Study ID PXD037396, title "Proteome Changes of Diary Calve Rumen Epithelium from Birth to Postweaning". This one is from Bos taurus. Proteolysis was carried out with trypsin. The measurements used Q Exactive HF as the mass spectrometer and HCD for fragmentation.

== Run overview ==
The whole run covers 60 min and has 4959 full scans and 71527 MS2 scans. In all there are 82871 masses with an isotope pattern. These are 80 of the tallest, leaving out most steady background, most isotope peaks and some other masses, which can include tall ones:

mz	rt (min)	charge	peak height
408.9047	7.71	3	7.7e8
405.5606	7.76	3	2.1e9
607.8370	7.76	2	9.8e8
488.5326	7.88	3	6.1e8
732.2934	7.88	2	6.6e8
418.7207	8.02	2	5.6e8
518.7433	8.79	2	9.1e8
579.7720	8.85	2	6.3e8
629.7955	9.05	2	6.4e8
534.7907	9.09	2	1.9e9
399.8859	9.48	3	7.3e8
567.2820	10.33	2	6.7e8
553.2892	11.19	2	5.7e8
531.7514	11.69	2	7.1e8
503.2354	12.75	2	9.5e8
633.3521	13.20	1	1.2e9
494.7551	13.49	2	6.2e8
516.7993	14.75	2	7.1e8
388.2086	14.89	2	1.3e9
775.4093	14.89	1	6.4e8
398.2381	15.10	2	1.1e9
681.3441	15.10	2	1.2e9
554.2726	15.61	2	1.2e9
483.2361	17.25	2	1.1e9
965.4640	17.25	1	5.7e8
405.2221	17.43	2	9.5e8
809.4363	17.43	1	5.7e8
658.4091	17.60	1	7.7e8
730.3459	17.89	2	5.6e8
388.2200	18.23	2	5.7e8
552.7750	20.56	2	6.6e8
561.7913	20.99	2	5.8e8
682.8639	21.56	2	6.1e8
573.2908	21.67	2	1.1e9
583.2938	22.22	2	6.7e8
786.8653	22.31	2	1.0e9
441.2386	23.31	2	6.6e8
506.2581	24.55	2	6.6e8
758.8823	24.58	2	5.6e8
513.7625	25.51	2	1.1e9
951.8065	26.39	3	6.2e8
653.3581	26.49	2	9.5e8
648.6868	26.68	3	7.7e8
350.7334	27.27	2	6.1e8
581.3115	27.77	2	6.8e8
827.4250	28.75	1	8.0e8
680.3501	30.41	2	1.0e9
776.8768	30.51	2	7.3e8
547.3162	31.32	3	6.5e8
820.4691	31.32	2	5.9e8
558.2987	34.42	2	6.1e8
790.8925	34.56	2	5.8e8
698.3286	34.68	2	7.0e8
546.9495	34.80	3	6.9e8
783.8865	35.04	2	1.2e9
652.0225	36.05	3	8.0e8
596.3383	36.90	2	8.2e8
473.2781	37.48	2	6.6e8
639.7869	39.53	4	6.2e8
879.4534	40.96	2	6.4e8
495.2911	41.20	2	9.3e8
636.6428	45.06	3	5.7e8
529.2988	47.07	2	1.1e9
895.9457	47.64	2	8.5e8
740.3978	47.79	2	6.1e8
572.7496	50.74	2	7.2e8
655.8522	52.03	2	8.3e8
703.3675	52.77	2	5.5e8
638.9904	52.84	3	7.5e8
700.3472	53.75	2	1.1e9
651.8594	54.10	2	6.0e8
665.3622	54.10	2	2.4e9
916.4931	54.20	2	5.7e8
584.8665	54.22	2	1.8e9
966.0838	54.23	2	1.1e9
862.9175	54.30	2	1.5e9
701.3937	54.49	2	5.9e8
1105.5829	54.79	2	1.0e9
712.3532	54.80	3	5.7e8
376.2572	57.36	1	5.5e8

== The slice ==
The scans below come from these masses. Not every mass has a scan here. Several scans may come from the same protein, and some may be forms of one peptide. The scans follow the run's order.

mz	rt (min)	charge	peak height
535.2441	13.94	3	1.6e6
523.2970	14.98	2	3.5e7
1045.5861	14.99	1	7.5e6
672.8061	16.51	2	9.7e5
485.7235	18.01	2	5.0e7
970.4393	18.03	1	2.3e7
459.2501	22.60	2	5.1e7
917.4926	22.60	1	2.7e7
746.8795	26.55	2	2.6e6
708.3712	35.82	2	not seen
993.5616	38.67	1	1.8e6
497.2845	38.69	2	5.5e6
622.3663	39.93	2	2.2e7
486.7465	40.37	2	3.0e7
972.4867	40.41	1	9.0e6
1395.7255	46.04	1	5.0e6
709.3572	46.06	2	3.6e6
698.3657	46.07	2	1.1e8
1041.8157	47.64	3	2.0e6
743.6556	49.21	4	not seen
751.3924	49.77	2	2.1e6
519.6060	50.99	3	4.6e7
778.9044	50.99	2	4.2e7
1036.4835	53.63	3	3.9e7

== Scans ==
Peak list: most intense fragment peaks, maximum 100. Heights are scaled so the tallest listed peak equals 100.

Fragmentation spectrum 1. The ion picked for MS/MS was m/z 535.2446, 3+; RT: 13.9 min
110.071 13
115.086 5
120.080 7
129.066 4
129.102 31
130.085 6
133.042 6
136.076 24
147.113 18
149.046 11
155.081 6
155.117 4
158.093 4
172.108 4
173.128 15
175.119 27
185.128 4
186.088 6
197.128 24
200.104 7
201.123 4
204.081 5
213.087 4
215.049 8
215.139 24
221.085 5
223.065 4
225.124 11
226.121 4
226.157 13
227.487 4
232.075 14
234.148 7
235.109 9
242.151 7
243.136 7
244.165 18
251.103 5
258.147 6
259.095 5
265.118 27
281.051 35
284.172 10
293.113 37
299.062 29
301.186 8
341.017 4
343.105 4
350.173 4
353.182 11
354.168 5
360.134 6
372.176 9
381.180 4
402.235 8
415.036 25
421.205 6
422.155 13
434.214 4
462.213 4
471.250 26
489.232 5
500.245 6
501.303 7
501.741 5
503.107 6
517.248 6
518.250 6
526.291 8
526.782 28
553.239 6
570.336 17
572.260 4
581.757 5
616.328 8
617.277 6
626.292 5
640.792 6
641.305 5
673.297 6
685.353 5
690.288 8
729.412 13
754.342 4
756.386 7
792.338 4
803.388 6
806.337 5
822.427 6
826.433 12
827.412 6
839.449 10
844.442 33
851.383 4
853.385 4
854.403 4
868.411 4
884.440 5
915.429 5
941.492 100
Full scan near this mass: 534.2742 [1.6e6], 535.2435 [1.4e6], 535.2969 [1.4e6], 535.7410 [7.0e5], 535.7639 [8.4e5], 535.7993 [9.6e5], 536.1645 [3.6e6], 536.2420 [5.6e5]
Interpretation: ELQAC[Carbamidomethyl]AQLHGN[Deamidated]SM[Oxidation]K, 90%
Identified fragments:
110.071	Imm-H
129.102	y(1)-H2O
130.085	y(1)-NH3
147.113	y(1)
215.139	a(2)
225.124	b(2)-H2O
243.136	b(2)
353.182	b(3)-H2O
354.168	b(3)-NH3
381.180	y(3)
489.232	y(5)-CH4SO
501.741	y(9)++
517.248	b(9)-H2O++
553.239	y(5)
581.757	y(10)++
617.277	y(11)++
626.292	y(6)-CH4SO
673.297	b(6)
690.288	y(6)
803.388	y(7)

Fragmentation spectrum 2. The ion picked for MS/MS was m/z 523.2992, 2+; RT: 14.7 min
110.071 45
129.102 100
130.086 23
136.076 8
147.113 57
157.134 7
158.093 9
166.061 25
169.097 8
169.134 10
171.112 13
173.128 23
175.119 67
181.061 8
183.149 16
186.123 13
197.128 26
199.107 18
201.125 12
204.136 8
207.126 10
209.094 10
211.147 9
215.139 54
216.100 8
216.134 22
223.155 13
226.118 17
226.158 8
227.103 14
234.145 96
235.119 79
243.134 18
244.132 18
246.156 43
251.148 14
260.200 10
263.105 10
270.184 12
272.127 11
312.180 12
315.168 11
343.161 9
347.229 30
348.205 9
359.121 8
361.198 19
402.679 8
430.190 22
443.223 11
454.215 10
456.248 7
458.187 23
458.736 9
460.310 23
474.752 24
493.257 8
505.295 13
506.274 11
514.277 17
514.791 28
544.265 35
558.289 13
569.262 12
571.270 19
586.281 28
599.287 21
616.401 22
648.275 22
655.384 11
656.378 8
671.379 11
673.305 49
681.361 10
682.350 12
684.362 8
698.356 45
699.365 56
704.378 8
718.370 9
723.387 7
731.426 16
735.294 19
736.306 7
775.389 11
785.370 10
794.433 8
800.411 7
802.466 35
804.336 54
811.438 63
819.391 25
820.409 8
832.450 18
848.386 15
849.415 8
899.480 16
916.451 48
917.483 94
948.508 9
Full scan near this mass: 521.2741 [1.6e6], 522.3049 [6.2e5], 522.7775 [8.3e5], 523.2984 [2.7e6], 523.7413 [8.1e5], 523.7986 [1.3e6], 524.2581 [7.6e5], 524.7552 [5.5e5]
Interpretation: KDADGVLLSK, 99%
Identified fragments:
129.102	y(1)-H2O
130.086	y(1)-NH3
147.113	y(1)
216.134	a(2)
226.118	b(2)-H2O
227.103	b(2)-NH3
234.145	y(2)
244.132	b(2)
315.168	b(3)
343.161	internal ADGV
347.229	y(3)
359.121	internal DADG
430.190	b(4)
460.310	y(4)
514.791	precursor-NH3++
558.289	a(6)
569.262	b(6)-NH3
586.281	b(6)
616.401	y(6)
681.361	b(7)-H2O
699.365	b(7)
731.426	y(7)
794.433	b(8)-H2O
802.466	y(8)
899.480	b(9)
917.483	y(9)

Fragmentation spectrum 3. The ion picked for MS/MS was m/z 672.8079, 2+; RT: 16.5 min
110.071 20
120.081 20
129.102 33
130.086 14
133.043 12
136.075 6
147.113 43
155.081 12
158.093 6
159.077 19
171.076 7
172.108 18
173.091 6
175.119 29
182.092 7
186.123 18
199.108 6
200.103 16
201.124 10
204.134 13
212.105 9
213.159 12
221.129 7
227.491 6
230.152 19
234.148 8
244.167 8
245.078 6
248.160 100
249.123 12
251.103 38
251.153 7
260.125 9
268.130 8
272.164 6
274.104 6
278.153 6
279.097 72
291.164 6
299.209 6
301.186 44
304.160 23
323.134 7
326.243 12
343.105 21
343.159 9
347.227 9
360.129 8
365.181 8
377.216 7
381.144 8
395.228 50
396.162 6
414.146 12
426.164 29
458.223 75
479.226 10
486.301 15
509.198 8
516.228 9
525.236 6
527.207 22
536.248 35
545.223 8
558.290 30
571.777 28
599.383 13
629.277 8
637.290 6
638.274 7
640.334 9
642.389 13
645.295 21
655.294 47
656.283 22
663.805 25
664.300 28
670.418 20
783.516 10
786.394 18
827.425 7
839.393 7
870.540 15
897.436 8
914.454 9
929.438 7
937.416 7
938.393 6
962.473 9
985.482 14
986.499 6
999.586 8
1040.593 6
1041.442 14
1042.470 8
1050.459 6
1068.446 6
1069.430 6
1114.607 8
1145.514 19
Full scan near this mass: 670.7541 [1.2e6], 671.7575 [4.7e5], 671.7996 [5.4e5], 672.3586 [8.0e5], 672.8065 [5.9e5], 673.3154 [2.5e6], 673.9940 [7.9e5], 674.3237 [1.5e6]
Interpretation: QAC[Carbamidomethyl]AQLHGNSMK, 99%
Identified fragments:
110.071	Imm-H
129.102	y(1)-H2O
130.086	y(1)-NH3
133.043	Imm-C(cam)
147.113	y(1)
172.108	a(2)
182.092	b(2)-H2O
200.103	b(2)
278.153	y(2)
343.105	b(3)-NH3
360.129	b(3)
365.181	y(3)
396.162	internal HGNS
414.146	b(4)-NH3
479.226	y(4)
525.236	b(10)-H2O++
536.248	y(5)
655.294	b(6)-NH3
656.283	y(6)-NH3
663.805	precursor-H2O++
664.300	precursor-NH3++
786.394	y(7)
897.436	y(8)-NH3
914.454	y(8)
985.482	y(9)
1050.459	b(10)-NH3
1145.514	y(10)

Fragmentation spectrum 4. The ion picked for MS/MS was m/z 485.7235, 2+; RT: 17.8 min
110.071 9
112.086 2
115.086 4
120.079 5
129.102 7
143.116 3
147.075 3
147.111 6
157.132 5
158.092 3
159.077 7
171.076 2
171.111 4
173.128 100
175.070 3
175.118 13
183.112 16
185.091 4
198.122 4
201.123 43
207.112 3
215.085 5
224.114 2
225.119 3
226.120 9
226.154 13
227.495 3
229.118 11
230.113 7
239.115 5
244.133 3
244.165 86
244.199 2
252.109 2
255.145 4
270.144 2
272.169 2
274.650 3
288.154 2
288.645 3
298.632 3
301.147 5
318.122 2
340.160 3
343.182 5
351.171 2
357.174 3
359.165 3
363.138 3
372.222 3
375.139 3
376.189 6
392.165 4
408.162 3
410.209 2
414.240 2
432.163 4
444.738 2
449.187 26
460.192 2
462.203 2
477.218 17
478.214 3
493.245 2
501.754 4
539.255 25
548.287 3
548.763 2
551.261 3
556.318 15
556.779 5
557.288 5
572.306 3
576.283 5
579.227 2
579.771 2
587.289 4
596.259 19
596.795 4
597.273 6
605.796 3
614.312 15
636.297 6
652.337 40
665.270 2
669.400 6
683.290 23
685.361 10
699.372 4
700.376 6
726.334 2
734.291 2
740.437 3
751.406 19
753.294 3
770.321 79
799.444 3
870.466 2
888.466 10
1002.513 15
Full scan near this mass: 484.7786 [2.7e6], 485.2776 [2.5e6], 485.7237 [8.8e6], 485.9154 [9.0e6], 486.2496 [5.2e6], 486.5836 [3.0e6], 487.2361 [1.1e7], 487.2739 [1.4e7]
Interpretation: SLSSFGGC[Carbamidomethyl]R, 99%
Identified fragments:
112.086	Imm-R-NH3
120.079	Imm-F
147.075	internal SS-CO
158.092	y(1)-NH3
173.128	a(2)
175.070	internal SS
175.118	y(1)
183.112	b(2)-H2O
201.123	b(2)
270.144	b(3)-H2O
288.154	b(3)
298.632	y(5)++
318.122	y(2)-NH3
357.174	b(4)-H2O
375.139	y(3)-NH3
392.165	y(3)
432.163	y(4)-NH3
449.187	y(4)
579.227	y(5)-NH3
596.259	y(5)
636.297	b(7)
683.290	y(6)
753.294	y(7)-NH3
770.321	y(7)

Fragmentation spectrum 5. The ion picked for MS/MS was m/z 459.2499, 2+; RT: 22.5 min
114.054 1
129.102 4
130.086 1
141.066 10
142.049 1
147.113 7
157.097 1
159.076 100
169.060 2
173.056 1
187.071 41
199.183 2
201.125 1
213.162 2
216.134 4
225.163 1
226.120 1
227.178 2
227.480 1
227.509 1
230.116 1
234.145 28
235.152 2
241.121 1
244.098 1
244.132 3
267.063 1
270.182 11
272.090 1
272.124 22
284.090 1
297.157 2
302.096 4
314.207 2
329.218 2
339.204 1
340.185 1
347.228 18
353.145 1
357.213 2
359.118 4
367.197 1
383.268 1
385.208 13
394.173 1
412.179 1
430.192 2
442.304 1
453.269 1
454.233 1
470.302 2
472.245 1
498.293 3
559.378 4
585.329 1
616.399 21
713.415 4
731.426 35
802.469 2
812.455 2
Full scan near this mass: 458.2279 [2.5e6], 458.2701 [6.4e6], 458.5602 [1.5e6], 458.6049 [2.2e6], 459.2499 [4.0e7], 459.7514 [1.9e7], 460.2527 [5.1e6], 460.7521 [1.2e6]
Relative to scan 2, this peptide measures about 128.10 Da lighter. Shared peaks include that scan's y(1), y(2), y(3), y(6), y(7) and y(8). Moved by the same mass: that scan's b(3) to 187.071 (b(2) here), b(4) to 302.096 (b(3) here).
Interpretation: DADGVLLSK, 99%
Identified fragments:
129.102	y(1)-H2O
130.086	y(1)-NH3
147.113	y(1)
157.097	internal GV
159.076	a(2)
169.060	b(2)-H2O
173.056	internal DG
187.071	b(2)
216.134	y(2)-H2O
234.145	y(2)
270.182	internal GVL
272.124	internal DGV
284.090	b(3)-H2O
302.096	b(3)
314.207	internal LLS
329.218	y(3)-H2O
347.228	y(3)
357.213	y(7)-H2O++
359.118	b(4)
385.208	internal DGVL
442.304	y(4)-H2O
559.378	y(5)
616.399	y(6)
713.415	y(7)-H2O
731.426	y(7)
802.469	y(8)

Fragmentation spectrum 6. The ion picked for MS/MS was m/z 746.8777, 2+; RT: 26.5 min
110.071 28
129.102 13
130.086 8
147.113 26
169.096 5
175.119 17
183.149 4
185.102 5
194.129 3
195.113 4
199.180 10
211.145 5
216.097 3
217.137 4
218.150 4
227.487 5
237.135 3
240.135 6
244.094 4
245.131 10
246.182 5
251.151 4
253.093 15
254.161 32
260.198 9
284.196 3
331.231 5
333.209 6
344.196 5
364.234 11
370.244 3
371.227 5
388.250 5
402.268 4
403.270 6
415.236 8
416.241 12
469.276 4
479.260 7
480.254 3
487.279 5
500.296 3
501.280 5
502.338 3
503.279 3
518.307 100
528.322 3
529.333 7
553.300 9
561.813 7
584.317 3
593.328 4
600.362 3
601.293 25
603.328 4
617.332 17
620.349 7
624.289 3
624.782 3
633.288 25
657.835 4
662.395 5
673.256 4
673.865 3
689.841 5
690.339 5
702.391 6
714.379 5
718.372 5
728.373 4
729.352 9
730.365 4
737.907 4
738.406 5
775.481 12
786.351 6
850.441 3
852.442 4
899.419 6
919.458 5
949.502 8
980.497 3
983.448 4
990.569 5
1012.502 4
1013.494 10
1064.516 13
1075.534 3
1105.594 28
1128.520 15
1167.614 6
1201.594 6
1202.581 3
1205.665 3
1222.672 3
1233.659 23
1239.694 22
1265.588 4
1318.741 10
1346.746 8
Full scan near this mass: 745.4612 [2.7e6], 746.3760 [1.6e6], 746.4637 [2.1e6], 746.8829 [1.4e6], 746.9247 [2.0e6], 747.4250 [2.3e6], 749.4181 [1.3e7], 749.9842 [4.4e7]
Interpretation: LLHDYQELM[Oxidation]SVK as its M+1 isotope, 99%
Identified fragments:
110.071	Imm-H
129.102	y(1)-H2O
130.086	y(1)-NH3
147.113	y(1)
199.180	a(2)
246.182	y(2)
333.209	y(3)
364.234	b(3)
479.260	b(4)
480.254	y(4)
529.333	y(5)-CH4SO
593.328	y(5)
601.293	y(10)-CH4SO++
624.289	y(10)-H2O++
624.782	y(10)-NH3++
633.288	y(10)++
657.835	y(11)-CH4SO++
689.841	y(11)++
690.339	y(11)++ iso1
714.379	precursor-CH4SO++
850.441	y(7)
899.419	b(7)
949.502	y(8)-CH4SO
1012.502	b(8)
1013.494	y(8)
1064.516	y(9)-CH4SO
1128.520	y(9)
1265.588	y(10)

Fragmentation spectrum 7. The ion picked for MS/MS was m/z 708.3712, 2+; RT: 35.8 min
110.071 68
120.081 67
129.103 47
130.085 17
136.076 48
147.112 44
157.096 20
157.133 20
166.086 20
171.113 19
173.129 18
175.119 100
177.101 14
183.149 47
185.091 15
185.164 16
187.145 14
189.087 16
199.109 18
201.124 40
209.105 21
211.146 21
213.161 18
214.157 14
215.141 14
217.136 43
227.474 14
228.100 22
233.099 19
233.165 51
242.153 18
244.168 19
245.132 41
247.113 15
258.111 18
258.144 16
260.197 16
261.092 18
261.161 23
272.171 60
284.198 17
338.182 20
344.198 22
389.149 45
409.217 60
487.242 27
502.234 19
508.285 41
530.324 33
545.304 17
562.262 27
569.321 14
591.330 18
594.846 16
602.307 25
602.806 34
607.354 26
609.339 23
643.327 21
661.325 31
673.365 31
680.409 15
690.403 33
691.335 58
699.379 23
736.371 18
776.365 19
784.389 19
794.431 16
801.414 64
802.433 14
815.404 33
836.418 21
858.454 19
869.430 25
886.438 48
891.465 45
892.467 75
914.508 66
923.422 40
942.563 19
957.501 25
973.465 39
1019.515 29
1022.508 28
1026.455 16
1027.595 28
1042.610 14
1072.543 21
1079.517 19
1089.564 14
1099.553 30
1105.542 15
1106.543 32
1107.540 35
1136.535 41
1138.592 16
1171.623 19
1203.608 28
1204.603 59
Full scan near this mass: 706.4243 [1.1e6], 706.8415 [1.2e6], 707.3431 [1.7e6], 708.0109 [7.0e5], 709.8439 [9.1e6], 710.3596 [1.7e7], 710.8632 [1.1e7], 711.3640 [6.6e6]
Interpretation: MEQLLQQAVAER, 99%
Identified fragments:
175.119	y(1)
233.099	a(2)
261.092	b(2)
389.149	b(3)
502.234	b(4)
545.304	y(5)
569.321	y(10)-H2O++
673.365	y(6)
784.389	y(7)-NH3
801.414	y(7)
914.508	y(8)
1027.595	y(9)

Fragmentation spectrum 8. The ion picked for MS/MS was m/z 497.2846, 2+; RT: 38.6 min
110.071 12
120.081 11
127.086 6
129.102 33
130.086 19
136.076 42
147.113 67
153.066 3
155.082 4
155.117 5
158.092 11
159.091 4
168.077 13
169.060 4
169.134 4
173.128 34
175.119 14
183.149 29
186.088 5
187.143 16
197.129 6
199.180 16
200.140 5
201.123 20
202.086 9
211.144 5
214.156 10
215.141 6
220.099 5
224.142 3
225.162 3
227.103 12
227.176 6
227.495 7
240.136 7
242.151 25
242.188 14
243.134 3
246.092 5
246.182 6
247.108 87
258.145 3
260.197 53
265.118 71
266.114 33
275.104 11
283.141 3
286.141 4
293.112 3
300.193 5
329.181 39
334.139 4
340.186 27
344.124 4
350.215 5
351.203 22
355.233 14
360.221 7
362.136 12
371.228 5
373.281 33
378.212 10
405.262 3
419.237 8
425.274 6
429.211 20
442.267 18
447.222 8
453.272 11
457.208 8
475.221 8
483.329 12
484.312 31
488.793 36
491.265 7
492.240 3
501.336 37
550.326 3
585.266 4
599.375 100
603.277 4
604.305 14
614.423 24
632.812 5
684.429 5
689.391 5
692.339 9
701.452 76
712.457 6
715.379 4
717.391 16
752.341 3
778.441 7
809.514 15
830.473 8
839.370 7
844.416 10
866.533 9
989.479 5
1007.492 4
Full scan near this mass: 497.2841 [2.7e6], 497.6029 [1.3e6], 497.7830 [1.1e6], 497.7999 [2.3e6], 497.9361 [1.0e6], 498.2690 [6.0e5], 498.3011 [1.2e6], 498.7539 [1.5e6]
Interpretation: EYSLQILK, 99%
Identified fragments:
129.102	y(1)-H2O
130.086	y(1)-NH3
136.076	Imm-Y
147.113	y(1)
242.188	y(2)-H2O
260.197	y(2)
265.118	a(2)
275.104	b(2)-H2O
293.112	b(2)
329.181	internal SLQ
355.233	internal LQI
362.136	b(3)-H2O
373.281	y(3)
442.267	internal SLQI
475.221	b(4)-H2O
483.329	y(4)-H2O
484.312	y(4)-NH3
501.336	y(4)
603.277	b(5)-H2O
614.423	y(5)
684.429	y(6)-NH3
701.452	y(6)
Likely also present: QGPIPELLK/2 at m/z 497.80, with b(2) 186.088, b(3) 283.141, y(5) 599.375, y(6) 712.457, y(7) 809.514, y(8) 866.533

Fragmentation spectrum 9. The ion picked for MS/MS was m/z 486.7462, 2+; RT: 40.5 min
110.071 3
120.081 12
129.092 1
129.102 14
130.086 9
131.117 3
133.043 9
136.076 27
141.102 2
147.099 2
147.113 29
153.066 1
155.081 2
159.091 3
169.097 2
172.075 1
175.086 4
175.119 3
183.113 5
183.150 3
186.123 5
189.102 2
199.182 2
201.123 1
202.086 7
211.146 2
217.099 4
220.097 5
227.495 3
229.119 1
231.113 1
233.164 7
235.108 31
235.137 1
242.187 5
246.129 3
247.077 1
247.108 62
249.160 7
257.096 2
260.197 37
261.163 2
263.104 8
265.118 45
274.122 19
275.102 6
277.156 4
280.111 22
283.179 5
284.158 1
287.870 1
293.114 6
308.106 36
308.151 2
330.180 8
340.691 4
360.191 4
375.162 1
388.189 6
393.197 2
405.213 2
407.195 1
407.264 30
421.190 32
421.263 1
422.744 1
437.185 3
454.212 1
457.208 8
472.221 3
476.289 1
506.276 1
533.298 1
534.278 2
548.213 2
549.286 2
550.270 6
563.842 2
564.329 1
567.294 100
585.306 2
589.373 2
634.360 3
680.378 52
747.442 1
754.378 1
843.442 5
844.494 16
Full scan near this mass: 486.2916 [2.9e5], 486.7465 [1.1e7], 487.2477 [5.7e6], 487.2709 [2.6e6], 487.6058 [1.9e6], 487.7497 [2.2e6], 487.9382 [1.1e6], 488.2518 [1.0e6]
Interpretation: EYIC[Carbamidomethyl]FLK, 99%
Identified fragments:
120.081	Imm-F
129.102	y(1)-H2O
130.086	y(1)-NH3
133.043	Imm-C(cam)
136.076	Imm-Y
147.113	y(1)
242.187	y(2)-H2O
246.129	internal IC[Carbamidomethyl]-CO
249.160	internal YI-CO
260.197	y(2)
265.118	a(2)
274.122	internal IC[Carbamidomethyl]
275.102	b(2)-H2O
277.156	internal YI
280.111	internal C[Carbamidomethyl]F-CO
293.114	b(2)
308.106	internal C[Carbamidomethyl]F
340.691	y(5)++
388.189	b(3)-H2O
407.264	y(3)
421.190	internal IC[Carbamidomethyl]F
437.185	internal YIC[Carbamidomethyl]
548.213	b(4)-H2O
549.286	y(4)-H2O
550.270	y(4)-NH3
567.294	y(4)
680.378	y(5)
843.442	y(6)

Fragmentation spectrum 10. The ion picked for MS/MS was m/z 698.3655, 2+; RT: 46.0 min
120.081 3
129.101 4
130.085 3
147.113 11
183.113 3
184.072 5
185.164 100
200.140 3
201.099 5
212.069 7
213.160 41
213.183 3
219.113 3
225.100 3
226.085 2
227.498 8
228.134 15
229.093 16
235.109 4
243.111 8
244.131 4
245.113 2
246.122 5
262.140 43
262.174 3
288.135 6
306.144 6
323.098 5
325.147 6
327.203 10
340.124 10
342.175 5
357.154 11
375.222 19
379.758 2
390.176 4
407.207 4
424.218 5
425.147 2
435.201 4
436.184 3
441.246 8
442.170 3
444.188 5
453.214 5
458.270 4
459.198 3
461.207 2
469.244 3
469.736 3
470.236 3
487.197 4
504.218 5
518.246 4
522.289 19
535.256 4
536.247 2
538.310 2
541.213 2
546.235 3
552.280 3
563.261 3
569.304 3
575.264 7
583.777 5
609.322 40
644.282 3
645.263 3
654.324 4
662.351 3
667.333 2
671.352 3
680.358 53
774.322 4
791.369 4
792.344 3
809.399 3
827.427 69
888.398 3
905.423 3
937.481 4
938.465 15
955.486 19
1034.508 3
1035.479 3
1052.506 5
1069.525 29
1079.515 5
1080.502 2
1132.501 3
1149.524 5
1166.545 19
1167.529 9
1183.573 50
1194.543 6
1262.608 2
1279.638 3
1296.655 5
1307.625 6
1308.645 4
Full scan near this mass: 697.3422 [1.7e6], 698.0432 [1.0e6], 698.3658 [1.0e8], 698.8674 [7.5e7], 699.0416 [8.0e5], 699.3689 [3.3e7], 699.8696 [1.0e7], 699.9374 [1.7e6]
Interpretation: VLNNQFASFIDK, 99%
Identified fragments:
120.081	Imm-F
129.101	y(1)-H2O
130.085	y(1)-NH3
147.113	y(1)
185.164	a(2)
200.140	internal LN-CO
201.099	internal NN-CO
213.160	b(2)
219.113	internal FA
228.134	internal LN
229.093	internal NN
235.109	internal SF
244.131	y(2)-H2O
245.113	y(2)-NH3
262.140	y(2)
288.135	internal FAS-H2O
306.144	internal FAS
327.203	b(3)
342.175	internal LNN
357.154	internal NNQ
375.222	y(3)
390.176	internal NQF
424.218	b(4)-NH3
441.246	b(4)
453.214	internal FASF
469.244	y(8)-H2O++
469.736	y(8)-NH3++
470.236	internal LNNQ
504.218	internal NNQF
522.289	y(4)
552.280	b(5)-NH3
569.304	b(5)
583.777	y(10)-NH3++
609.322	y(5)
662.351	y(6)-H2O
680.358	y(6)
827.427	y(7)
937.481	y(8)-H2O
938.465	y(8)-NH3
955.486	y(8)
1052.506	y(9)-NH3
1069.525	y(9)
1166.545	y(10)-NH3
1183.573	y(10)
1279.638	y(11)-NH3
1296.655	y(11)

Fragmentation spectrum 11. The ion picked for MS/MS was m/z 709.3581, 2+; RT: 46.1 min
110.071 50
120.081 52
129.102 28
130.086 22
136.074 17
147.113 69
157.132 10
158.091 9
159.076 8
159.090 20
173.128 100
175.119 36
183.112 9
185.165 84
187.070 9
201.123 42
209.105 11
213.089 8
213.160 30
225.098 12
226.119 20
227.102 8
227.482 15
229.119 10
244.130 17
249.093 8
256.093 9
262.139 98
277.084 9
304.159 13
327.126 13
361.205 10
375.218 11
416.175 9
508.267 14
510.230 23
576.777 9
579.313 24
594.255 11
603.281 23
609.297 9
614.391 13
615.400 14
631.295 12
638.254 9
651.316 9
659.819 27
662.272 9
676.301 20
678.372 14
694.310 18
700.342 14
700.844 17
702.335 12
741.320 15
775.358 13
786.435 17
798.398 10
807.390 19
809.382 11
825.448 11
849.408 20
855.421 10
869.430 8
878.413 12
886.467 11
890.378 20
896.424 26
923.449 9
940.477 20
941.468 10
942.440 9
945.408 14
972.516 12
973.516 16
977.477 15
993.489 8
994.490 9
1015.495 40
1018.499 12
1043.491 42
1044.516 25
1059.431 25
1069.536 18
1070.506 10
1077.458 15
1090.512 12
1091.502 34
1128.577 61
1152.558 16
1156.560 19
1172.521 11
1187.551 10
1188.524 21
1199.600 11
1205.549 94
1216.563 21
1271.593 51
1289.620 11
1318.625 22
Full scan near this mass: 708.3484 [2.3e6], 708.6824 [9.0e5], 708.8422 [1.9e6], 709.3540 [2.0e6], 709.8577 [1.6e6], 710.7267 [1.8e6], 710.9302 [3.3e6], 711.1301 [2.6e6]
Interpretation: no reliable match

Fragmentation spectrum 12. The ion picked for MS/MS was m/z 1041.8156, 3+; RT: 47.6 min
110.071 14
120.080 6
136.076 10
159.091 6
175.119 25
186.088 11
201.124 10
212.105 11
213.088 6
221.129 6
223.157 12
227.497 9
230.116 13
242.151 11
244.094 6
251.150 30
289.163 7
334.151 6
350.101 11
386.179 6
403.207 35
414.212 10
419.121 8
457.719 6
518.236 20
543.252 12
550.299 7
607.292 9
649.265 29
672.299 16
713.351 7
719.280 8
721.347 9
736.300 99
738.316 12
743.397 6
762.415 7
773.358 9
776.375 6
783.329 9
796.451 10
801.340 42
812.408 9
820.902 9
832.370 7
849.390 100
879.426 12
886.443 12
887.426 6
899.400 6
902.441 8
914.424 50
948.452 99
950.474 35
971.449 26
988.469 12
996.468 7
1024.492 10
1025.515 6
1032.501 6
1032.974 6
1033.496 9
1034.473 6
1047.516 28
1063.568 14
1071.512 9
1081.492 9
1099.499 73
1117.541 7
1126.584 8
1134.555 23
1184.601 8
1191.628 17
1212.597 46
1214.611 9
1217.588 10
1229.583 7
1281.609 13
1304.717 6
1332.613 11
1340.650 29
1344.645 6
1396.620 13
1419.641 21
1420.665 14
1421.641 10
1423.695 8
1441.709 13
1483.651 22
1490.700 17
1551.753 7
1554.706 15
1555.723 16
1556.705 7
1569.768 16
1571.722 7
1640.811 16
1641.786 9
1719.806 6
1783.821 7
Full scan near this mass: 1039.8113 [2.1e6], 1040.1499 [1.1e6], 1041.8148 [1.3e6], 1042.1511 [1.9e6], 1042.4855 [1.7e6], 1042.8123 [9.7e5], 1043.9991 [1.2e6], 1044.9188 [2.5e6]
Interpretation: HLYEEELGQLQTQASDM[Oxidation]SVVLSMDNNR, 99%
Identified fragments:
110.071	Imm-H
136.076	Imm-Y
175.119	y(1)
186.088	internal GQ
201.124	internal LS
212.105	internal QT-H2O
223.157	a(2)
230.116	internal QT
242.151	internal QL
251.150	b(2)
289.163	y(2)
350.101	internal SDM[Oxidation]
386.179	y(3)-NH3
403.207	y(3)
414.212	b(3)
457.719	b(7)++
518.236	y(4)
543.252	b(4)
649.265	y(5)
672.299	b(5)
719.280	y(6)-NH3
721.347	b(12)++
736.300	y(6)
776.375	b(13)-H2O++
783.329	b(6)-H2O
801.340	b(6)
820.902	b(14)++
832.370	y(7)-NH3
849.390	y(7)
914.424	b(7)
948.452	y(8)
971.449	b(8)
1047.516	y(9)
1071.512	a(9)
1081.492	b(9)-H2O
1099.499	b(9)
1117.541	y(10)-NH3
1134.555	y(10)
1184.601	a(10)
1212.597	b(10)
1217.588	y(22)-H2O++
1229.583	b(22)-NH3++
1281.609	y(11)
1340.650	b(11)
1396.620	y(12)
1423.695	b(12)-H2O
1441.709	b(12)
1483.651	y(13)
1490.700	y(14)-CH4SO
1551.753	b(13)-H2O
1554.706	y(14)
1569.768	b(13)
1640.811	b(14)
1719.806	y(16)-CH4SO
1783.821	y(16)
Likely also present: LDKFAAEHTIFASNTSSLQITSLANSTTR/3 at m/z 1042.20, with y(7) 762.415, y(10) 1063.568, b(10) 1126.584, y(11) 1191.628, y(12) 1304.717

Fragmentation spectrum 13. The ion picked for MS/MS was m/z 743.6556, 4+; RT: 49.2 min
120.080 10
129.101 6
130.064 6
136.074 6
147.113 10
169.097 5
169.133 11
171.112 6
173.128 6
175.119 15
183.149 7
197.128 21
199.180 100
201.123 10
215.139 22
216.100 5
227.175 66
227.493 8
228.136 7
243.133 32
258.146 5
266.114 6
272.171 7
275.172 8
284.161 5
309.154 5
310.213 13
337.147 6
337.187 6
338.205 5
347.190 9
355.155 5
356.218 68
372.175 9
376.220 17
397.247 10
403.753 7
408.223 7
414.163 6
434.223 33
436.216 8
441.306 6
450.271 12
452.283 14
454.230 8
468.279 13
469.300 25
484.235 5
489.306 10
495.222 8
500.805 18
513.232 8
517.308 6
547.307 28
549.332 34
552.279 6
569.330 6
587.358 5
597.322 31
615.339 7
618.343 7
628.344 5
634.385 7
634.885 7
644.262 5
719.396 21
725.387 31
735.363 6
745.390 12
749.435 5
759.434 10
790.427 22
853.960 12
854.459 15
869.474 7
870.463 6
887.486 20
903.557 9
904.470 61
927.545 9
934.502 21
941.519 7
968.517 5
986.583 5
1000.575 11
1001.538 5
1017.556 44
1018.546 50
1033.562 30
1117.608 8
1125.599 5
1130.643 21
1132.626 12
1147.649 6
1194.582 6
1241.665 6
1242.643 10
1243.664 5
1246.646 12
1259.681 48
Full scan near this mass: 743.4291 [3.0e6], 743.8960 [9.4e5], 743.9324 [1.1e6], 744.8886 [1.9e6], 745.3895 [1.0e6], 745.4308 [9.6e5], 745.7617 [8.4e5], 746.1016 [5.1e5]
Interpretation: GGLGVGEPGPLGGGGAGGPQMGLPPPPPALRPR as its M+1 isotope, 90%
Identified fragments:
175.119	y(1)
228.136	b(3)
272.171	y(2)
403.753	y(7)++
452.283	y(8)++
500.805	y(9)++
549.332	y(10)++
552.279	b(7)-H2O
634.385	y(12)++
634.885	y(12)++ iso1
869.474	y(17)++
903.557	y(8)
934.502	b(11)

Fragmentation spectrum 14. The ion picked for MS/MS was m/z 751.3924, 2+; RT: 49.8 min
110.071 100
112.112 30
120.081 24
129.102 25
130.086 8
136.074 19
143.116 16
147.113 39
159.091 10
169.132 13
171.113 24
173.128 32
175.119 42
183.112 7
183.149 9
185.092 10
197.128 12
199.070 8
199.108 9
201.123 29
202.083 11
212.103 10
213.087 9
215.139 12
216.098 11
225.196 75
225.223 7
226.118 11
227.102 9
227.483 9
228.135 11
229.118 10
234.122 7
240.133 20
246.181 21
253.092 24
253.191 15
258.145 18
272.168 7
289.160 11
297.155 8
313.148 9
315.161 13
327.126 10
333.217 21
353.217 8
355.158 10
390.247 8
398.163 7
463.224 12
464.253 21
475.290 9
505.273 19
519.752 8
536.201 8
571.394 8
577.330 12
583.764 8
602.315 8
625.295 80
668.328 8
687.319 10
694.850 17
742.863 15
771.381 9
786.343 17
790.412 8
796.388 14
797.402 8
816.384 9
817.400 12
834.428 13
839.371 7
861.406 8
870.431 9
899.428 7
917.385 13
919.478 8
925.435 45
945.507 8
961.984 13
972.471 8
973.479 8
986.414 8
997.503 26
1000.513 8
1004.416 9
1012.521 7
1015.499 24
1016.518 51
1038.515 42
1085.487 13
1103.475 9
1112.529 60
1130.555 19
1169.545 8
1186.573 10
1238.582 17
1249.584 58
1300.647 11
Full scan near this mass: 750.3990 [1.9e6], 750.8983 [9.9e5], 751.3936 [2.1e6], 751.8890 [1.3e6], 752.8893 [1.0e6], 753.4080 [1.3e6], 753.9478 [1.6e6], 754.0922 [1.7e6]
Interpretation: [Delta:H(2)C(2)]-LLHDYQELMSVK, 65%
Identified fragments:
110.071	Imm-H
112.112	a(1)
129.102	y(1)-H2O
130.086	y(1)-NH3
136.074	Imm-Y
147.113	y(1)
225.196	a(2)
246.181	y(2)
253.092	internal HD
253.191	b(2)
333.217	y(3)
390.247	b(3)
463.224	b(7)++
464.253	y(4)
505.273	b(4)
577.330	y(5)
625.295	y(10)++
668.328	b(5)
742.863	precursor-NH3++
796.388	b(6)
817.400	y(7)-NH3
834.428	y(7)
925.435	b(7)
997.503	y(8)
1038.515	b(8)
1112.529	y(9)
1169.545	b(9)
1238.582	b(10)-H2O
1249.584	y(10)

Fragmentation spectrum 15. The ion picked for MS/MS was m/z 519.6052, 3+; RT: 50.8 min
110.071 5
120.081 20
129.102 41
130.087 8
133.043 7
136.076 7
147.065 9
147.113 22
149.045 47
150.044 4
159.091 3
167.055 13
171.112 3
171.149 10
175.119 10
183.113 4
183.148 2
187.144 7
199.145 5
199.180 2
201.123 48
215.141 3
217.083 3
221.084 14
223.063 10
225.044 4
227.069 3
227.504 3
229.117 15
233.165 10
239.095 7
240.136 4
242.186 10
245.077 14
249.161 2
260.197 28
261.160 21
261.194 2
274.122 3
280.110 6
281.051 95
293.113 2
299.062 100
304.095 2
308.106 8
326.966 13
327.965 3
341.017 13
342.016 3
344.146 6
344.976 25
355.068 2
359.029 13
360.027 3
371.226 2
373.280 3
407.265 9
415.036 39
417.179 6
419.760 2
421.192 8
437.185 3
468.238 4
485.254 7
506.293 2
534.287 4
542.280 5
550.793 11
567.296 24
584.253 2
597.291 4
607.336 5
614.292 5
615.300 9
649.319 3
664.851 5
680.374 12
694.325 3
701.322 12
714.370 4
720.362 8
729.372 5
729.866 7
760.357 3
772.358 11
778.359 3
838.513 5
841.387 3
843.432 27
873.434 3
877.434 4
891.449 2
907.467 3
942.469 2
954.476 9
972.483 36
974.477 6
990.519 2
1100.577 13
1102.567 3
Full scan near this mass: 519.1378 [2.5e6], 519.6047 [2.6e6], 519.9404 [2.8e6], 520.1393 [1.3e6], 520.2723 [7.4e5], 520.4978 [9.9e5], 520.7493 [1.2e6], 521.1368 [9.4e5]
Relative to scan 9, this peptide measures about 584.32 Da heavier. The peaks in common include scan 9's y(1), y(2), y(3), y(4), y(5) and y(6). Moved by the same mass: that scan's b(2) to 877.434 (b(7) here).
Interpretation: VEDLKEYIC[Carbamidomethyl]FLK, 99%
Identified fragments:
120.081	Imm-F
129.102	y(1)-H2O
130.087	y(1)-NH3
133.043	Imm-C(cam)
136.076	Imm-Y
147.113	y(1)
201.123	a(2)
229.117	b(2)
242.186	y(2)-H2O
260.197	y(2)
344.146	b(3)
371.226	internal LKE
407.265	y(3)
421.192	internal IC[Carbamidomethyl]F
437.185	internal YIC[Carbamidomethyl]
542.280	y(8)-NH3++
550.793	y(8)++
567.296	y(4)
584.253	internal YIC[Carbamidomethyl]F
607.336	y(9)++
649.319	b(10)++
664.851	y(10)++
680.374	y(5)
714.370	b(6)
720.362	y(11)-H2O++
729.372	y(11)++
843.432	y(6)
877.434	b(7)
954.476	y(7)-H2O
972.483	y(7)
990.519	b(8)
1100.577	y(8)

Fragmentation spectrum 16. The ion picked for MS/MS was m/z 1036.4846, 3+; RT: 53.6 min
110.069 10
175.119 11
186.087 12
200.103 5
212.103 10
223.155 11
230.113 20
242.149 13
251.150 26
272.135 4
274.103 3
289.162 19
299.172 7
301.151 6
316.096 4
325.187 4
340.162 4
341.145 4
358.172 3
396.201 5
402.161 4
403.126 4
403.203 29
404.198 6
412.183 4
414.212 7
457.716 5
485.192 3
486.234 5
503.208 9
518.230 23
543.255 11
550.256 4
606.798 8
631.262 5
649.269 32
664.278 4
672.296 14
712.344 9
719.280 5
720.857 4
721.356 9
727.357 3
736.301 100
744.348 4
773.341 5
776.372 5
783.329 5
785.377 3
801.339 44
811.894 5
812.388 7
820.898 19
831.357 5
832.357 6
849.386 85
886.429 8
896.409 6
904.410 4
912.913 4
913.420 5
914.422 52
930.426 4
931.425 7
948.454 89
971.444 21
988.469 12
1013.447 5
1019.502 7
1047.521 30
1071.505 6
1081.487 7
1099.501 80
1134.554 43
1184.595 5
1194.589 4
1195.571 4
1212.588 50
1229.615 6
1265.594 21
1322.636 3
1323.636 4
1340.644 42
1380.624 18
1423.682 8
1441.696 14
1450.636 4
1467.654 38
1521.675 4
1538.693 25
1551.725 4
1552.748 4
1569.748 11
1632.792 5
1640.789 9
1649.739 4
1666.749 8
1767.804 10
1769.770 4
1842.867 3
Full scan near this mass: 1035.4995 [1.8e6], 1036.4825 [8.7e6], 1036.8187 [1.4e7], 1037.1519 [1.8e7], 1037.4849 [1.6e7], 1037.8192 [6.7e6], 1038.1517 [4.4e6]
Against scan 12, the neutral mass is about 15.99 Da lighter. The peaks in common include scan 12's y(3), y(4), y(5), y(6), y(7), y(8), y(9) and y(10). Moved by the same mass: that scan's y(11) to 1265.594, y(12) to 1380.624, y(13) to 1467.654, y(14) to 1538.693, y(16) to 1767.804.
Interpretation: HLYEEELGQLQTQASDMSVVLSMDNNR, 99%
Identified fragments:
110.069	Imm-H
175.119	y(1)
186.087	internal GQ
200.103	internal QA
212.103	internal QT-H2O
223.155	a(2)
230.113	internal QT
242.149	internal QL
251.150	b(2)
274.103	internal ASD
289.162	y(2)
299.172	internal LGQ
301.151	internal TQA
340.162	internal QTQ-H2O
358.172	internal QTQ
396.201	b(3)-H2O
402.161	internal QASD
403.203	y(3)
414.212	b(3)
457.716	b(7)++
518.230	y(4)
543.255	b(4)
550.256	b(9)++
606.798	b(10)++
631.262	y(5)-H2O
649.269	y(5)
672.296	b(5)
712.344	b(12)-H2O++
719.280	y(6)-NH3
721.356	b(12)++
736.301	y(6)
773.341	a(6)
776.372	b(13)-H2O++
783.329	b(6)-H2O
785.377	b(13)++
801.339	b(6)
811.894	b(14)-H2O++
812.388	b(14)-NH3++
820.898	b(14)++
832.357	y(7)-NH3
849.386	y(7)
886.429	a(7)
896.409	b(7)-H2O
912.913	b(16)-H2O++
913.420	b(16)-NH3++
914.422	b(7)
931.425	y(8)-NH3
948.454	y(8)
971.444	b(8)
1047.521	y(9)
1071.505	a(9)
1081.487	b(9)-H2O
1099.501	b(9)
1134.554	y(10)
1184.595	a(10)
1195.571	b(10)-NH3
1212.588	b(10)
1265.594	y(11)
1322.636	b(11)-H2O
1323.636	b(11)-H2O iso1
1340.644	b(11)
1380.624	y(12)
1423.682	b(12)-H2O
1441.696	b(12)
1450.636	y(13)-NH3
1467.654	y(13)
1521.675	y(14)-NH3
1538.693	y(14)
1569.748	b(13)
1640.789	b(14)
1666.749	y(15)
1767.804	y(16)

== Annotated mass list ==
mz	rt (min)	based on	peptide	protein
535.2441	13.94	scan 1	ELQAC[Carbamidomethyl]AQLHGN[Deamidated]SM[Oxidation]K	KRT78 (or a close relative)
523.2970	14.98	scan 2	KDADGVLLSK	KRT78 (or a close relative)
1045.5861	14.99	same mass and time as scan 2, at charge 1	KDADGVLLSK	KRT78 (or a close relative)
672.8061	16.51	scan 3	QAC[Carbamidomethyl]AQLHGNSMK	KRT78 (or a close relative)
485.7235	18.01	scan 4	SLSSFGGC[Carbamidomethyl]R	KRT78 (or a close relative)
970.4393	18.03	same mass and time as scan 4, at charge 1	SLSSFGGC[Carbamidomethyl]R	KRT78 (or a close relative)
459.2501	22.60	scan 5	DADGVLLSK	KRT78 (or a close relative)
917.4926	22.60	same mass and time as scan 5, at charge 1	DADGVLLSK	KRT78 (or a close relative)
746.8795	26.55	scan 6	LLHDYQELM[Oxidation]SVK as its M+1 isotope	KRT78 (or a close relative)
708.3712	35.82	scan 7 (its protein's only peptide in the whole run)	MEQLLQQAVAER	PHLDB3 (rests on one peptide)
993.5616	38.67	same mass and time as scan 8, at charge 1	EYSLQILK	SHMT2
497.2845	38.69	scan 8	EYSLQILK	SHMT2
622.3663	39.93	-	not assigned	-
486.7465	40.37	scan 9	EYIC[Carbamidomethyl]FLK	KRT78 (or a close relative)
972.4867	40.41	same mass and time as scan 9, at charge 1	EYIC[Carbamidomethyl]FLK	KRT78 (or a close relative)
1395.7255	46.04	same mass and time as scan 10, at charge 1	VLNNQFASFIDK	KRT78 (or a close relative)
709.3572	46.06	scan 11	not assigned	-
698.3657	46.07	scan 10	VLNNQFASFIDK	KRT78 (or a close relative)
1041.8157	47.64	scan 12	HLYEEELGQLQTQASDM[Oxidation]SVVLSMDNNR	KRT78 (or a close relative)
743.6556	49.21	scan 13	GGLGVGEPGPLGGGGAGGPQMGLPPPPPALRPR as its M+1 isotope	GIPC1
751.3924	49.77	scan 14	[Delta:H(2)C(2)]-LLHDYQELMSVK (uncertain)	KRT78 (or a close relative), if the peptide is right
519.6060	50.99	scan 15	VEDLKEYIC[Carbamidomethyl]FLK	KRT78 (or a close relative)
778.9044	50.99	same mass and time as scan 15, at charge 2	VEDLKEYIC[Carbamidomethyl]FLK	KRT78 (or a close relative)
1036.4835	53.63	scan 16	HLYEEELGQLQTQASDMSVVLSMDNNR	KRT78 (or a close relative)

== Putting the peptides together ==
- Scans 1, 2, 3, 4, 5, 6, 9, 10, 12, 15 and 16: 10 peptides of Keratin, type II cytoskeletal 78 (KRT78, A6QNX5). These scans cover residues 34-42, 111-122, 214-223, 230-268, 304-317 and 386-397 of its 528 residues. Scan 14 may belong here too.